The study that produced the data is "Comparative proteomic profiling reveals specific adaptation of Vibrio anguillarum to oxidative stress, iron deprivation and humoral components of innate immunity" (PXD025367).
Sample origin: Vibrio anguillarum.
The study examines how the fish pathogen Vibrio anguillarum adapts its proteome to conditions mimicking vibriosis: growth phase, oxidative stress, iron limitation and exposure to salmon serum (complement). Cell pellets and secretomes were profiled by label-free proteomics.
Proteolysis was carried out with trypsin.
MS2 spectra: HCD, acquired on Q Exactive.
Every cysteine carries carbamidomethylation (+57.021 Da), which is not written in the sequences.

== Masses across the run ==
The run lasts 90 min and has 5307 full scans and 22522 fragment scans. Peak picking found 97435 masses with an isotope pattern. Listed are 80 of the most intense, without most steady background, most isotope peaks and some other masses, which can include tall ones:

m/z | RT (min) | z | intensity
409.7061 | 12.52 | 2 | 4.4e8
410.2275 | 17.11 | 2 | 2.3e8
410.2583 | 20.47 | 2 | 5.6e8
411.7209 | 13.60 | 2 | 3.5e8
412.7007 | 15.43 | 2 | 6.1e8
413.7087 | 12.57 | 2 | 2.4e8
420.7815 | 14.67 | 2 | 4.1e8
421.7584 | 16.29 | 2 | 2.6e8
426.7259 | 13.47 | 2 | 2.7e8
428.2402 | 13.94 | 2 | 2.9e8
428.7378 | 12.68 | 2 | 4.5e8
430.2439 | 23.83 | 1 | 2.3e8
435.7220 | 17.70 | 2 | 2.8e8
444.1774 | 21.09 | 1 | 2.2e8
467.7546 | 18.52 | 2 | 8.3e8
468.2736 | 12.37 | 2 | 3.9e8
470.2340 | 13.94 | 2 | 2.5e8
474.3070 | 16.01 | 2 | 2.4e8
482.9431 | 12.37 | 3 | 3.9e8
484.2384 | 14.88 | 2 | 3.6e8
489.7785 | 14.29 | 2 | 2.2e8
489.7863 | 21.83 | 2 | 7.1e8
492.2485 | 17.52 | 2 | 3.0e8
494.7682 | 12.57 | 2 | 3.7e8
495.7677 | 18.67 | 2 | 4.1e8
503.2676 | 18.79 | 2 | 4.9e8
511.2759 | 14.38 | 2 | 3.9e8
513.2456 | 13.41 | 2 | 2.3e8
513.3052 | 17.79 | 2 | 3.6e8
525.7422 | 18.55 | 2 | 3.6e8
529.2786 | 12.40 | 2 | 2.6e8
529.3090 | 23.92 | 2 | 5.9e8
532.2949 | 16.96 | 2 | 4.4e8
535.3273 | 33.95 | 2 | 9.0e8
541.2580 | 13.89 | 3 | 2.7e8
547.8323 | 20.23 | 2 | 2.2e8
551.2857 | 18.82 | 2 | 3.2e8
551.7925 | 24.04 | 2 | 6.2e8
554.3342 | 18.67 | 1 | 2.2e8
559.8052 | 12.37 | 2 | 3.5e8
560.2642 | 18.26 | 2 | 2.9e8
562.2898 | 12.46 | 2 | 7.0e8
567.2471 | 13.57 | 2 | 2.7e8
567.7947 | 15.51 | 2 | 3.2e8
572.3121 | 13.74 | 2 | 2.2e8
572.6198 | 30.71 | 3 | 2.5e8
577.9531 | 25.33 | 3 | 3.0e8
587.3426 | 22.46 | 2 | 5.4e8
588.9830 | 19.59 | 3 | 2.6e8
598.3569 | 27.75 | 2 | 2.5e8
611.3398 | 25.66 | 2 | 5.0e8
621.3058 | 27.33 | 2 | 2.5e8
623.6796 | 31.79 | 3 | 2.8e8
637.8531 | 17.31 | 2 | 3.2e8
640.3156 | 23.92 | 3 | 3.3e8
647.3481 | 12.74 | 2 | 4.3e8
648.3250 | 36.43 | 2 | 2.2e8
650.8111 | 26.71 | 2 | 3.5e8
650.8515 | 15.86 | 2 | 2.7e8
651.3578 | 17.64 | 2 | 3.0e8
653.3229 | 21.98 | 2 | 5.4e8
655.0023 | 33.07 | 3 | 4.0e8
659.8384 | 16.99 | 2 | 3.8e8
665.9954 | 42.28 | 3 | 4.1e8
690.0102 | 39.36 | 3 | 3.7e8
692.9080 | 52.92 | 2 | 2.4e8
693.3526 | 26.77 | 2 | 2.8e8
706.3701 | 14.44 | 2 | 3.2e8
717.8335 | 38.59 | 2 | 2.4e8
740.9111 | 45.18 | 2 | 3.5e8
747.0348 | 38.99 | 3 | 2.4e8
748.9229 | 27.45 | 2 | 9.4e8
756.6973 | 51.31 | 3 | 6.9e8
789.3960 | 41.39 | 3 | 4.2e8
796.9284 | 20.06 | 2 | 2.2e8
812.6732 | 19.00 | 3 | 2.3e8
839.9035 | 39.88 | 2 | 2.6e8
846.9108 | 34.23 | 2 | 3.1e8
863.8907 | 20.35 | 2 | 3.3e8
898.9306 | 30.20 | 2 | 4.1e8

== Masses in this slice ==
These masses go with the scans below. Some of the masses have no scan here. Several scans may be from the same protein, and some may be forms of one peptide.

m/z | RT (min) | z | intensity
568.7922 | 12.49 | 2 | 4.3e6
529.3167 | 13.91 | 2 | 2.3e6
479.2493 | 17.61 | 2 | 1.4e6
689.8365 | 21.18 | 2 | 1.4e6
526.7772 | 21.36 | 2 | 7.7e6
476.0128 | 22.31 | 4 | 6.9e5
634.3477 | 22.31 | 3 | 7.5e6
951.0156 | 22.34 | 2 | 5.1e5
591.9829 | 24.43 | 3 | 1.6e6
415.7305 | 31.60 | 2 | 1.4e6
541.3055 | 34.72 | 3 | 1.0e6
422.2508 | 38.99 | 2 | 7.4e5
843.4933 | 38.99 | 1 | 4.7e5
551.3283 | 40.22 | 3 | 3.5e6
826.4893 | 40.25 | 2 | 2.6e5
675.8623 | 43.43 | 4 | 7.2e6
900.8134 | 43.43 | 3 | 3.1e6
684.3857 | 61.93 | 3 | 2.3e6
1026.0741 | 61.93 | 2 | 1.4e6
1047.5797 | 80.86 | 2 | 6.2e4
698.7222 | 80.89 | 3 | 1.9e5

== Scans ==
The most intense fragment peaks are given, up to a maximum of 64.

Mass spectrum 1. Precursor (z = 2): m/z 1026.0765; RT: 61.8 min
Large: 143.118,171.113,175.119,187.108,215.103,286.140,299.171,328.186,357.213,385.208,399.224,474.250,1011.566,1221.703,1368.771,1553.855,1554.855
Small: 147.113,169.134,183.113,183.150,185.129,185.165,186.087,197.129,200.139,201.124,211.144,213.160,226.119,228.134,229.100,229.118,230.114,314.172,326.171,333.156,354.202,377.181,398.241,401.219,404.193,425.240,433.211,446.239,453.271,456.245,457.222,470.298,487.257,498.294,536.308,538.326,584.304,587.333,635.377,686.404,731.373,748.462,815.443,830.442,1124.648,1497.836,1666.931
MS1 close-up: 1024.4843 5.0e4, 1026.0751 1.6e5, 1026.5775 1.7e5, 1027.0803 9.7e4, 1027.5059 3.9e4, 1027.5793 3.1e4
First choice: AVDVLGQFPLPVEVIPMAR (firm, 99%)
Source protein: Ribose-5-phosphate isomerase A (rpiA, A0A191W687)
Annotated peaks: 1221.70 y11, 286.14 b3, 474.25 y4, 385.21 b4, 1011.57 y9, 357.21 a4, 1368.77 y12, 171.11 b2, 1554.86 y14 13C, 215.10 int. VD, 1553.86 y14, 187.11 int. VD-CO, 299.17 int. LGQ, 328.19 int. DVL, 143.12 a2, 175.12 y1, 587.33 y5, 498.29 b5, 425.24 int. PVEV, 686.40 y6, 326.17 int. PVE, 186.09 int. GQ, 169.13 int. PV-CO, 213.16 int. VL, 197.13 int. PV, 183.15 int. PL-CO, 538.33 int. PVEVI, 815.44 y7, 457.22 y4-NH3, 211.14 int. PL, 185.17 int. VL-CO, 635.38 int. PLPVEV, 333.16 int. GQF, 470.30 a5, 314.17 int. VDV, 830.44 b8, 1666.93 y15, 1124.65 y10, 446.24 int. LGQF, 398.24 int. VLGQ, 229.10 int. PM, 229.12 int. VE, 201.12 int. VE-CO, 536.31 int. PLPVE

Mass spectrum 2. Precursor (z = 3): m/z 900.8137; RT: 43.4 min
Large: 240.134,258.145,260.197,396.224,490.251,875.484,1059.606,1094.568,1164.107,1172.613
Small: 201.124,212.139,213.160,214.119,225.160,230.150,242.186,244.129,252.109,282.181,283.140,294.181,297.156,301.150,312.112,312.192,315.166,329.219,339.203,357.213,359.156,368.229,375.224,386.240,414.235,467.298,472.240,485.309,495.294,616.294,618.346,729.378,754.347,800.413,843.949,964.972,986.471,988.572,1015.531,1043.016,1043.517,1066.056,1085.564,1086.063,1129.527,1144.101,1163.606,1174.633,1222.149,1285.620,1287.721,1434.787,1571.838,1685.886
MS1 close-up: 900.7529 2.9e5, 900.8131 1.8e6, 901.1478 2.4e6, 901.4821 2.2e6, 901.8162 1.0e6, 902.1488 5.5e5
First choice: GSIVGVGTGSTVNHFIDALGSIKDDIK (firm, 99%)
Source protein: Ribose-5-phosphate isomerase A (rpiA, A0A191W687)
Annotated peaks: 240.13 b3-H2O, 258.15 b3, 1094.57 y21²⁺, 1172.61 y23²⁺, 260.20 y2, 396.22 b5-H2O, 875.48 y8, 1059.61 y10, 1164.11 y23-NH3²⁺, 490.25 y4, 1086.06 y21-NH3²⁺, 618.35 y5, 297.16 int. TVN-H2O, 375.22 y3, 339.20 b4-H2O, 386.24 a5, 1174.63 y11, 357.21 b4, 315.17 int. TVN, 329.22 a4, 1434.79 y13, 472.24 y4-H2O, 414.24 b5, 495.29 b6-H2O, 1085.56 y21-H2O²⁺, 1066.06 y20²⁺, 1144.10 y22²⁺, 1287.72 y12, 1163.61 b24²⁺, 359.16 int. KDD, 214.12 int. VN, 230.15 a3, 1685.89 y15, 1222.15 y24²⁺, 988.57 y9, 1571.84 y14, 213.16 int. IV, 252.11 int. NH, 242.19 y2-H2O, 201.12 int. SI, 244.13 int. KD

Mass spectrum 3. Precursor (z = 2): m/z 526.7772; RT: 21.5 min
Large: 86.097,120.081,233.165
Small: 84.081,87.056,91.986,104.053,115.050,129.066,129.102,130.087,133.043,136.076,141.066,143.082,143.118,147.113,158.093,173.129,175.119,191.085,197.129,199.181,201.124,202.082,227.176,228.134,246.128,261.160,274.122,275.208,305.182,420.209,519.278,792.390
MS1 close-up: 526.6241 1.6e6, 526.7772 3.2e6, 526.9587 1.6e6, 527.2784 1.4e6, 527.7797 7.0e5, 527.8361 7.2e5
First choice: FICIVDGTK (fair, 80%)
Source protein: Ribose-5-phosphate isomerase A (rpiA, A0A191W687), if the peptide is right
Annotated peaks: 86.10 imm. L/I, 120.08 imm. F, 233.17 a2, 129.10 y1-H2O, 133.04 imm. C(cam), 147.11 y1, 84.08 imm. K-NH3, 246.13 int. IC-CO, 305.18 y3, 130.09 y1-NH3, 274.12 int. IC, 792.39 y7, 519.28 y5, 261.16 b2, 420.21 y4

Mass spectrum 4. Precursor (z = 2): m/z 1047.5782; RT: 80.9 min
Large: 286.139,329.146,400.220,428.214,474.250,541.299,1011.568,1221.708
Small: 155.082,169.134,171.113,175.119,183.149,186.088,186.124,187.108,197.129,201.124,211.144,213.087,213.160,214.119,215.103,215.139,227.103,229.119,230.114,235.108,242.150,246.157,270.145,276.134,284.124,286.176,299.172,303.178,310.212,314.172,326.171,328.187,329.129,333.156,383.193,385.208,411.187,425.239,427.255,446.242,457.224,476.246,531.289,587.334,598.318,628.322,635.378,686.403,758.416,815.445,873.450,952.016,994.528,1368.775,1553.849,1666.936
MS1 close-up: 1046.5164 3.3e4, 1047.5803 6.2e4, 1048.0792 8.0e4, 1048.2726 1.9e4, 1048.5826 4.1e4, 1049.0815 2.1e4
Against scan 1, this peptide measures about 43.00 Da heavier. Shared peaks include that scan's y5, y6, y7, y9, y11, y12, y14 and y15. Shifted by that mass: scan 1's b2 to 214.12, b3 to 329.15, b4 to 428.21, b5 to 541.30, b8 to 873.45.
First choice: (+43.01)-AVDVLGQFPLPVEVIPMAR (good, 90%)
Source protein: Ribose-5-phosphate isomerase A (rpiA, A0A191W687)
Annotated peaks: 329.15 b3, 428.21 b4, 474.25 y4, 1221.71 y11, 541.30 b5, 1011.57 y9, 400.22 a4, 214.12 b2, 175.12 y1, 1553.85 y14, 1368.78 y12, 197.13 int. PV, 314.17 int. VDV, 425.24 int. PVEV, 326.17 int. PVE, 215.10 int. VD, 169.13 int. PV-CO, 587.33 y5, 187.11 int. VD-CO, 457.22 y4-NH3, 873.45 b8, 299.17 int. LGQ, 815.45 y7, 183.15 int. PL-CO, 328.19 int. DVL, 171.11 int. LG, 598.32 b6, 686.40 y6, 186.09 int. GQ, 201.12 int. VE-CO, 186.12 a2, 229.12 int. VE, 635.38 int. PLPVEV, 333.16 int. GQF, 1666.94 y15, 211.14 int. PL, 213.16 int. VL, 446.24 int. LGQF, 246.16 y2, 427.26 int. VDVL, 385.21 int. DVLG, 276.13 int. QF, 310.21 int. LPV

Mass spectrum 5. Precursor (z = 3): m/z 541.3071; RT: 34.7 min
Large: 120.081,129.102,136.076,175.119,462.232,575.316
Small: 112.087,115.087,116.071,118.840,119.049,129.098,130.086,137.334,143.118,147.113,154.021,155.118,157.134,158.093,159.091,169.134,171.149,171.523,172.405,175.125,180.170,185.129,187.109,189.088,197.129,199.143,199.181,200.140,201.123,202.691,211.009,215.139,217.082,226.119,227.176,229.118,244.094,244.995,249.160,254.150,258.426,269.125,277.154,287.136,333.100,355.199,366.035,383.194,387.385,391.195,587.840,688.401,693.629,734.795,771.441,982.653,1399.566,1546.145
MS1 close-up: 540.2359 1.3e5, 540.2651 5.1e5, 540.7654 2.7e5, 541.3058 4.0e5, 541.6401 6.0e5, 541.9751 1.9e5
First choice: KFPVGELYLLASER (good, 90%)
Source protein: Aspartate-semialdehyde dehydrogenase (asdB, V9I0I3)
Annotated peaks: 136.08 imm. Y, 120.08 imm. F, 462.23 y4, 575.32 y5, 175.12 y1, 391.20 y3, 249.16 int. LY-CO, 383.19 int. PVGE, 197.13 int. PV, 158.09 y1-NH3, 688.40 y6, 199.18 int. LL-CO, 169.13 int. PV-CO, 771.44 b7, 254.15 int. PVG, 157.13 int. LA-CO, 287.14 y2-NH3, 227.18 int. LL, 185.13 int. LA, 217.08 int. SE, 277.15 int. LY, 112.09 imm. R-NH3, 189.09 int. SE-CO

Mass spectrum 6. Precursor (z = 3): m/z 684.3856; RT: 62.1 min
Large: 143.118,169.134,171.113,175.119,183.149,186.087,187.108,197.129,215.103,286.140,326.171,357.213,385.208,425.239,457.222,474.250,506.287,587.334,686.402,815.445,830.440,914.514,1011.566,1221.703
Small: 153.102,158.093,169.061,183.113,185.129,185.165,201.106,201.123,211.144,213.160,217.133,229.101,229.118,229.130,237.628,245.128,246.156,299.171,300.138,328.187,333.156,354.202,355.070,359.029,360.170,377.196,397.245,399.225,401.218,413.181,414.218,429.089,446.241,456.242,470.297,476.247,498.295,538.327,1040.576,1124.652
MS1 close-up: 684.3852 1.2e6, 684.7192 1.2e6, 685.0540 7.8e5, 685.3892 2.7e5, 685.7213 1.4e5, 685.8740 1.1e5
Same neutral mass as scan 1, at another charge and at about the same time. Shared peaks include that scan's y1, y4, y5, y6, y7, y9, y10 and y11.
First choice: AVDVLGQFPLPVEVIPMAR (firm, 99%)
Source protein: Ribose-5-phosphate isomerase A (rpiA, A0A191W687)
Annotated peaks: 474.25 y4, 286.14 b3, 1011.57 y9, 169.13 int. PV-CO, 815.45 y7, 326.17 int. PVE, 143.12 a2, 197.13 int. PV, 686.40 y6, 587.33 y5, 171.11 b2, 385.21 b4, 175.12 y1, 187.11 int. VD-CO, 425.24 int. PVEV, 357.21 a4, 506.29 y9²⁺, 183.15 int. PL-CO, 186.09 int. GQ, 457.22 y4-NH3, 1221.70 y11, 215.10 int. VD, 914.51 y8, 830.44 b8, 328.19 int. DVL, 299.17 int. LGQ, 399.23 y7-H2O²⁺, 211.14 int. PL, 498.30 b5, 229.10 int. PM, 237.63 y4²⁺, 245.13 int. FP, 333.16 int. GQF, 229.12 y4-NH3²⁺, 201.11 int. PM-CO, 538.33 int. PVEVI, 213.16 int. VL, 300.14 int. PMA, 185.17 int. VL-CO, 470.30 a5, 153.10 b2-H2O, 377.20 y3, 217.13 int. FP-CO, 229.13 y2-NH3, 158.09 y1-NH3, 246.16 y2, 446.24 int. LGQF, 360.17 y3-NH3, 456.24 y4-H2O, 1040.58 b10, 1124.65 y10

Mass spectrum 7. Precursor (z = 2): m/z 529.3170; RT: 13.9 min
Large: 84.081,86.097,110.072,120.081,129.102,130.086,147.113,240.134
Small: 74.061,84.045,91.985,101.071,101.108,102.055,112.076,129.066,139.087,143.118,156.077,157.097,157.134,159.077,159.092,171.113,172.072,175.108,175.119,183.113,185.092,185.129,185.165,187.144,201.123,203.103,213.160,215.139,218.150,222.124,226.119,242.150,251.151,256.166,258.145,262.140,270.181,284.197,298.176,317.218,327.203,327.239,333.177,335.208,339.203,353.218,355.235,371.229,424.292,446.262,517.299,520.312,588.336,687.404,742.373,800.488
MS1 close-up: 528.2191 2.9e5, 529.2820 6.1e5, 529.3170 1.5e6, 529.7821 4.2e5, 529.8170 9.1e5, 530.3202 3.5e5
First choice: EKIVAAIADK (firm, 99%)
Source protein: Ribose-5-phosphate isomerase A (rpiA, A0A191W687)
Annotated peaks: 129.10 y1-H2O, 86.10 imm. L/I, 240.13 b2-H2O, 84.08 imm. K-NH3, 130.09 y1-NH3, 147.11 y1, 84.05 imm. E-H2O, 333.18 y3, 262.14 y2, 588.34 y6, 687.40 y7, 353.22 b3-H2O, 258.15 b2, 371.23 b3, 355.24 int. IVAA, 242.15 int. VAA, 800.49 y8, 102.06 a1, 256.17 int. AAI, 284.20 int. IVA, 517.30 y5, 446.26 y4, 327.20 int. AAIA, 298.18 b6-NH3²⁺, 101.11 imm. K, 520.31 parent-H2O²⁺

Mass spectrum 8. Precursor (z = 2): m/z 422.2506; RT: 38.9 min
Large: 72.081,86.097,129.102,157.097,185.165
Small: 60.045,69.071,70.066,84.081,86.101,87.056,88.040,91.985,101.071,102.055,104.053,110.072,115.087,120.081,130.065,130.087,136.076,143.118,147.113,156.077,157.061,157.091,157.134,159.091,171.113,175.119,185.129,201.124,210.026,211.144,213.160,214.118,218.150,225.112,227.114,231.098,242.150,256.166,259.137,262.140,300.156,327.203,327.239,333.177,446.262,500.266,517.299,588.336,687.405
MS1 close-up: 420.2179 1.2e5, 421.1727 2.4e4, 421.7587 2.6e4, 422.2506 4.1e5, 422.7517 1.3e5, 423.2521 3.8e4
Relative to scan 7, the neutral mass is about 214.13 Da lighter. Shared peaks include that scan's y1, y2, y3, y4, y5, y6 and y7. Shifted by that mass: that scan's b3 to 157.10 (b1 here).
First choice: (+43.01)-IVAAIADK (good, 90%)
Source protein: Ribose-5-phosphate isomerase A (rpiA, A0A191W687)
Annotated peaks: 129.10 a1, 86.10 imm. L/I, 157.10 b1, 72.08 imm. V, 256.17 b2, 333.18 y3, 84.08 imm. K-NH3, 262.14 y2, 147.11 y1, 130.09 y1-NH3, 242.15 int. VAA, 588.34 y6, 185.13 int. AI, 171.11 int. VA, 327.20 b3, 446.26 y4, 517.30 y5, 157.13 int. AI-CO, 687.41 y7, 300.16 int. IAD, 143.12 int. VA-CO, 88.04 imm. D

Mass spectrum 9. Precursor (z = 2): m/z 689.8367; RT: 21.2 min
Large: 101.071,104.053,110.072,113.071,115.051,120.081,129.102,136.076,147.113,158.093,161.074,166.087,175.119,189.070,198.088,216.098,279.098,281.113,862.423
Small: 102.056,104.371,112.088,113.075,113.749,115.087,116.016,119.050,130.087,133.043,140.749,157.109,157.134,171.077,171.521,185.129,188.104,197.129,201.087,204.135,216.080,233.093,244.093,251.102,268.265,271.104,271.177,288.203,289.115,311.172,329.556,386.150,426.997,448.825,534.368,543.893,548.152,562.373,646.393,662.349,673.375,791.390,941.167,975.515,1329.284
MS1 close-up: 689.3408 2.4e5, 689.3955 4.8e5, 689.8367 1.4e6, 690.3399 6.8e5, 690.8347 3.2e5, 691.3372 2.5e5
First choice: GMNTLAEETGLSR (good, 85%)
Source protein: Addiction module antidote protein (EAY07_18820, A0A3M7LK76)
Annotated peaks: 175.12 y1, 161.07 a2, 104.05 imm. M, 189.07 b2, 862.42 y8, 158.09 y1-NH3, 102.06 imm. E, 386.15 b4-H2O, 791.39 y7, 157.11 y1-H2O, 112.09 imm. R-NH3, 662.35 y6, 975.52 y9

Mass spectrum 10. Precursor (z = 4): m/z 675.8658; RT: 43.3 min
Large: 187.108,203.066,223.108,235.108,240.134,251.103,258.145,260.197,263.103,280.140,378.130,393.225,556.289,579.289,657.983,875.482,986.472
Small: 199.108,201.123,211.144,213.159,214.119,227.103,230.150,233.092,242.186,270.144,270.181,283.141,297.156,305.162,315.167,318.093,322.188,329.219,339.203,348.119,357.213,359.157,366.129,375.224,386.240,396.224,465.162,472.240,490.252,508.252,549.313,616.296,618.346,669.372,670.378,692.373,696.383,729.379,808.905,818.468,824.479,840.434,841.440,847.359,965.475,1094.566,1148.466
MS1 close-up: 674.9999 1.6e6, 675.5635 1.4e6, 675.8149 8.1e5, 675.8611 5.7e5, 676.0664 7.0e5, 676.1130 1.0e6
The same neutral mass as scan 2, in a different charge state and at about the same time. Shared peaks include that scan's b3, b4, y2, y3, y4, y5, y8 and y21²⁺.
First choice: GSIVGVGTGSTVNHFIDALGSIKDDIK (good, 90%)
Source protein: Ribose-5-phosphate isomerase A (rpiA, A0A191W687)
Annotated peaks: 240.13 b3-H2O, 260.20 y2, 258.15 b3, 875.48 y8, 618.35 y5, 214.12 int. GVG, 315.17 int. TVN, 297.16 int. TVN-H2O, 357.21 b4, 490.25 y4, 270.18 int. IVG, 396.22 b5-H2O, 242.19 y2-H2O, 472.24 y4-H2O, 329.22 a4, 359.16 int. KDD, 1094.57 y21²⁺, 230.15 a3, 375.22 y3, 386.24 int. GSIK, 339.20 b4-H2O, 818.47 y7
Looks chimeric with: YSDFDVPEEYRGDWDKFNLFR, charge 4, m/z 675.31; its peaks: 251.10 b2, 322.19 y2, 366.13 b3, 549.31 y4, 696.38 y5, 824.48 y6

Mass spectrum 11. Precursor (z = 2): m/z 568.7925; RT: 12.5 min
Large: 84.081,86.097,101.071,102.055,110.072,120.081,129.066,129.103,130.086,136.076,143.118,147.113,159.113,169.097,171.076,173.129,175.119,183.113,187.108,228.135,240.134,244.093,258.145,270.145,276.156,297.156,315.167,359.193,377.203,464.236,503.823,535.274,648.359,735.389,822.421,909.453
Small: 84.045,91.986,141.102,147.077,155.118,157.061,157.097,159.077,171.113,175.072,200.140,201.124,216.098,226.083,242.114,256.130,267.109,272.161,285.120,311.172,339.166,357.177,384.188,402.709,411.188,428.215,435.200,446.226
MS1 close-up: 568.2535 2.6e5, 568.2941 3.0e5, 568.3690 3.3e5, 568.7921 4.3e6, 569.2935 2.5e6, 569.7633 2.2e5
First choice: GAVSSSIASTEK (firm, 99%)
Source protein: Ribose-5-phosphate isomerase A (rpiA, A0A191W687)
Annotated peaks: 101.07 a2, 228.14 b3, 129.07 b2, 183.11 int. SI-H2O, 147.11 y1, 187.11 int. VS, 129.10 y1-H2O, 86.10 imm. L/I, 909.45 y9, 84.08 imm. K-NH3, 464.24 y4, 535.27 y5, 159.11 int. VS-CO, 130.09 y1-NH3, 822.42 y8, 377.20 y3, 735.39 y7, 258.15 y2-H2O, 315.17 b4, 276.16 y2, 648.36 y6, 143.12 int. AV-CO, 102.06 imm. E, 297.16 b4-H2O, 169.10 int. VS-H2O, 359.19 y3-H2O, 173.13 int. SI-CO, 175.07 int. SS, 84.05 imm. E-H2O, 402.71 y8-H2O²⁺, 201.12 int. SI, 171.11 int. AV, 147.08 int. SS-CO, 446.23 y4-H2O, 157.06 int. SS-H2O, 200.14 a3, 272.16 int. SIA, 159.08 int. AS, 384.19 b5-H2O

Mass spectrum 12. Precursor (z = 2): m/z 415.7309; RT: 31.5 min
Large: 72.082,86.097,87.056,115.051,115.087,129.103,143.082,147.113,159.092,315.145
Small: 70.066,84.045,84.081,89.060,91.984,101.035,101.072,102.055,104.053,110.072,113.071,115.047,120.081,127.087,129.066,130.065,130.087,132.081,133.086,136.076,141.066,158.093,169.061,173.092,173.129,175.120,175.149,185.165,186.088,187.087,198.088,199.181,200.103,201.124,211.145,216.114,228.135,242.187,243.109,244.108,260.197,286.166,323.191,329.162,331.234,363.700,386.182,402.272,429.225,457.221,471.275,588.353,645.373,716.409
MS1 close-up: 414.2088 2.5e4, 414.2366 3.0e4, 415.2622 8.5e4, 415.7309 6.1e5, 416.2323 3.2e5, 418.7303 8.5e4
First choice: (+43.01)-AAGWAALK (good, 85%)
Source protein: Ribose-5-phosphate isomerase A (rpiA, A0A191W687)
Annotated peaks: 115.05 b1, 87.06 a1, 86.10 imm. L/I, 115.09 int. AA-CO, 143.08 int. AA, 147.11 y1, 159.09 imm. W, 129.10 y1-H2O, 315.15 int. AGW, 186.09 b2, 260.20 y2, 84.08 imm. K-NH3, 130.09 y1-NH3, 402.27 y4, 386.18 int. AGWA, 244.11 int. GW, 645.37 y6, 331.23 y3, 216.11 int. GW-CO, 286.17 y5-NH3²⁺, 243.11 b3, 158.09 a2, 129.07 int. AG, 716.41 y7, 323.19 y6²⁺, 329.16 int. WAA, 101.07 int. AG-CO, 242.19 y2-H2O, 588.35 y5

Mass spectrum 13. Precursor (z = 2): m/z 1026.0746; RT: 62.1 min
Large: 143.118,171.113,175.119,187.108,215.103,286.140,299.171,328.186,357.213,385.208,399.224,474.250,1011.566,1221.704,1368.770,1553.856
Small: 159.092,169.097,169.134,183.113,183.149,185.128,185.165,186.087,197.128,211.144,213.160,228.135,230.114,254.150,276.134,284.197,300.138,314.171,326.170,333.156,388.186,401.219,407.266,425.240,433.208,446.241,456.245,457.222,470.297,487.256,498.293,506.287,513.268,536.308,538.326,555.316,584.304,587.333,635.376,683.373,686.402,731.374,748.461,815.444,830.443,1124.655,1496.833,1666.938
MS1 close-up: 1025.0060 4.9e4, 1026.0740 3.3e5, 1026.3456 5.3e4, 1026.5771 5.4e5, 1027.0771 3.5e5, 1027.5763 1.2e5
The same neutral mass as scan 6, at another charge and at about the same time. Recurring here: that scan's y4, y5, y6, y7, y9, y9²⁺, y10 and y11.
First choice: AVDVLGQFPLPVEVIPMAR (firm, 99%)
Source protein: Ribose-5-phosphate isomerase A (rpiA, A0A191W687)
Annotated peaks: 1221.70 y11, 286.14 b3, 474.25 y4, 385.21 b4, 1011.57 y9, 357.21 a4, 187.11 int. VD-CO, 171.11 b2, 1368.77 y12, 1553.86 y14, 143.12 a2, 215.10 int. VD, 175.12 y1, 299.17 int. LGQ, 328.19 int. DVL, 587.33 y5, 425.24 int. PVEV, 326.17 int. PVE, 186.09 int. GQ, 686.40 y6, 498.29 b5, 197.13 int. PV, 457.22 y4-NH3, 169.13 int. PV-CO, 635.38 int. PLPVEV, 506.29 y9²⁺, 333.16 int. GQF, 211.14 int. PL, 815.44 y7, 185.17 int. VL-CO, 314.17 int. VDV, 213.16 int. VL, 536.31 int. PLPVE, 538.33 int. PVEVI, 183.15 int. PL-CO, 830.44 b8, 470.30 a5, 1124.66 y10, 1666.94 y15, 683.37 b7, 1496.83 y13, 276.13 int. QF, 300.14 int. PMA, 407.27 int. PLPV, 446.24 int. LGQF, 555.32 b6

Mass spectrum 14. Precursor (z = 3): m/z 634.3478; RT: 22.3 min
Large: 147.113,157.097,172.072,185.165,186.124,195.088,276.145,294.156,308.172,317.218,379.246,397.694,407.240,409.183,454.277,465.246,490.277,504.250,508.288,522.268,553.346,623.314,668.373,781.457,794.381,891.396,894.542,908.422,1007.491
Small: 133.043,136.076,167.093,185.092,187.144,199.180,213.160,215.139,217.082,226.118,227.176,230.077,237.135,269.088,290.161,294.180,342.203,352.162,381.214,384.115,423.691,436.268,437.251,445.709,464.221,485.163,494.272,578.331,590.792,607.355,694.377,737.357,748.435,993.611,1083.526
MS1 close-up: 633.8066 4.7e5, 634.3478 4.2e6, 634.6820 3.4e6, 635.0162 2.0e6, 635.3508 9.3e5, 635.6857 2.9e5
First choice: HGVITDNGNVILDVHGLK (firm, 99%)
Source protein: Ribose-5-phosphate isomerase A (rpiA, A0A191W687)
Annotated peaks: 781.46 y7, 407.24 b4, 195.09 b2, 294.16 b3, 908.42 b9, 454.28 y4, 553.35 y5, 894.54 y8, 668.37 y6, 317.22 y3, 623.31 b6, 147.11 y1, 276.15 b3-H2O, 794.38 b8, 1007.49 b10, 397.69 b8²⁺, 490.28 b5-H2O, 157.10 int. GV, 504.25 b10²⁺, 185.17 int. VI-CO, 172.07 int. NG, 891.40 b9-NH3, 409.18 int. DVHG, 508.29 b5, 308.17 int. HGL, 379.25 a4, 465.25 int. LDVH, 737.36 b7, 199.18 int. IL-CO, 352.16 int. DVH, 230.08 int. DN, 993.61 y9, 445.71 b9-H2O²⁺, 237.14 int. VH, 187.14 int. IT-CO, 167.09 a2, 217.08 int. TD, 213.16 int. VI, 437.25 y4-NH3, 342.20 int. ILD, 215.14 int. IT, 227.18 int. IL, 436.27 y4-H2O

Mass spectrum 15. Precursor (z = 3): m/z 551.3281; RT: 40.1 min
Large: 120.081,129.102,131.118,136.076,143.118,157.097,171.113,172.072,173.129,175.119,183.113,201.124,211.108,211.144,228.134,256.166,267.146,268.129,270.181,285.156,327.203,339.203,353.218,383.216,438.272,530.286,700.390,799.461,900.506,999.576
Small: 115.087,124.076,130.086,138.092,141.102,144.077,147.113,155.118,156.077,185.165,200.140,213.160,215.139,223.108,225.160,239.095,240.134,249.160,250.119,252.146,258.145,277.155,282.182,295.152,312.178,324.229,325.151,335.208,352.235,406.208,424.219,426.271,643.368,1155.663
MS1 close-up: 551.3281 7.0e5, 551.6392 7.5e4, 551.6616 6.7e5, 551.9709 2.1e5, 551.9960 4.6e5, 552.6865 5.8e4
First choice: INGIVGVVTVGLFAHR (firm, 99%)
Source protein: Ribose-5-phosphate isomerase A (rpiA, A0A191W687)
Annotated peaks: 285.16 b3, 175.12 y1, 120.08 imm. F, 700.39 y6, 183.11 int. VT-H2O, 172.07 int. NG, 129.10 int. VG-CO, 256.17 int. VGV, 143.12 int. GI-CO, 228.13 b2, 173.13 int. VT-CO, 900.51 y8, 157.10 int. VG, 530.29 y4, 211.11 b2-NH3, 383.22 y3, 267.15 b3-H2O, 799.46 y7, 201.12 int. VT, 171.11 int. GI, 999.58 y9, 327.20 int. GIVG, 270.18 int. GIV, 268.13 b3-NH3, 240.13 int. TVG-H2O, 312.18 y2, 200.14 a2, 144.08 int. NG-CO, 1155.66 y11, 213.16 int. IV, 643.37 y5, 185.17 int. IV-CO, 258.15 int. TVG, 295.15 y2-NH3

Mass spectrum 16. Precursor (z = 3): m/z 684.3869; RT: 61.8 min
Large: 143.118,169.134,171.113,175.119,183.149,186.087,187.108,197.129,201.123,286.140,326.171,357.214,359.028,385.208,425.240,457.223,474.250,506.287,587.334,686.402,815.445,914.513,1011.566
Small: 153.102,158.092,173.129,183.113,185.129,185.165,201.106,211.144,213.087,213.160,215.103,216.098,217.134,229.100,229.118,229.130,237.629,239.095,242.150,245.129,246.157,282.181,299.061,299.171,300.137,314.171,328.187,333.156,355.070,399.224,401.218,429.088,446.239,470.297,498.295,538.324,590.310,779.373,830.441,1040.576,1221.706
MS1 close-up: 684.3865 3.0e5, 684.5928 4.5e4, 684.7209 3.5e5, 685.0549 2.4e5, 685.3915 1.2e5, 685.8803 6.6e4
The same neutral mass as scan 1, at another charge and at about the same time. Shared peaks include that scan's b8, y1, y4, y5, y6, y7, y9 and y11.
First choice: AVDVLGQFPLPVEVIPMAR (firm, 99%)
Source protein: Ribose-5-phosphate isomerase A (rpiA, A0A191W687)
Annotated peaks: 474.25 y4, 286.14 b3, 169.13 int. PV-CO, 815.45 y7, 1011.57 y9, 197.13 int. PV, 326.17 int. PVE, 143.12 a2, 686.40 y6, 175.12 y1, 171.11 b2, 587.33 y5, 385.21 b4, 187.11 int. VD-CO, 186.09 int. GQ, 425.24 int. PVEV, 183.15 int. PL-CO, 357.21 a4, 457.22 y4-NH3, 506.29 y9²⁺, 914.51 y8, 830.44 b8, 215.10 int. VD, 229.12 y4-NH3²⁺, 299.17 int. LGQ, 1221.71 y11, 498.30 b5, 245.13 int. FP, 328.19 int. DVL, 399.22 y7-H2O²⁺, 211.14 int. PL, 213.16 int. VL, 229.10 int. PM, 333.16 int. GQF, 217.13 int. FP-CO, 201.11 int. PM-CO, 185.17 int. VL-CO, 470.30 a5, 300.14 int. PMA, 237.63 y4²⁺, 314.17 int. VDV, 229.13 y2-NH3, 158.09 y1-NH3, 153.10 b2-H2O, 538.32 int. PVEVI, 246.16 y2, 1040.58 b10, 446.24 int. LGQF

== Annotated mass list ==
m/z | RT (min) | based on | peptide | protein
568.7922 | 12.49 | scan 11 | GAVSSSIASTEK | rpiA
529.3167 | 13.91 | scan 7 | EKIVAAIADK | rpiA
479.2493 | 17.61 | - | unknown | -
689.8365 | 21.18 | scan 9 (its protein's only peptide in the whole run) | GMNTLAEETGLSR | Addiction module antidote protein (A0A3M7LK76) (rests on one peptide)
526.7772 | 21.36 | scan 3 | FICIVDGTK (uncertain) | rpiA, if the peptide is right
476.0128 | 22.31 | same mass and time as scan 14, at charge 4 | HGVITDNGNVILDVHGLK | rpiA
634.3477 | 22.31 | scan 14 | HGVITDNGNVILDVHGLK | rpiA
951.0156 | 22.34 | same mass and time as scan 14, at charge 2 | HGVITDNGNVILDVHGLK | rpiA
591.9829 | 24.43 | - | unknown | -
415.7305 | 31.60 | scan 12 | (+43.01)-AAGWAALK | rpiA
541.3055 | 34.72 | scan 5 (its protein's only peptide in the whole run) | KFPVGELYLLASER | asdB (rests on one peptide)
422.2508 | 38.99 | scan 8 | (+43.01)-IVAAIADK | rpiA
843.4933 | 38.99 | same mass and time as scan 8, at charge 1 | (+43.01)-IVAAIADK | rpiA
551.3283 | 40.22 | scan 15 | INGIVGVVTVGLFAHR | rpiA
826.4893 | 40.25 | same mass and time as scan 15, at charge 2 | INGIVGVVTVGLFAHR | rpiA
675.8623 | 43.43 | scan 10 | GSIVGVGTGSTVNHFIDALGSIKDDIK | rpiA
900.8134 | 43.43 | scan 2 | GSIVGVGTGSTVNHFIDALGSIKDDIK | rpiA
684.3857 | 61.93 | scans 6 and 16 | AVDVLGQFPLPVEVIPMAR | rpiA
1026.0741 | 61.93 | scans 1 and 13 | AVDVLGQFPLPVEVIPMAR | rpiA
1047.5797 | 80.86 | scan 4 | (+43.01)-AVDVLGQFPLPVEVIPMAR | rpiA
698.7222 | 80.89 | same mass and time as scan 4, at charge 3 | (+43.01)-AVDVLGQFPLPVEVIPMAR | rpiA

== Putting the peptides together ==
- Scans 1, 2, 4, 6, 7, 8, 10, 11, 12, 13, 14, 15 and 16: 8 peptides of Ribose-5-phosphate isomerase A (rpiA, A0A191W687). These scans cover residues 9-16, 21-59, 103-112, 122-140, 158-175 and 186-201 of its 218 residues. Scan 3 may belong here too.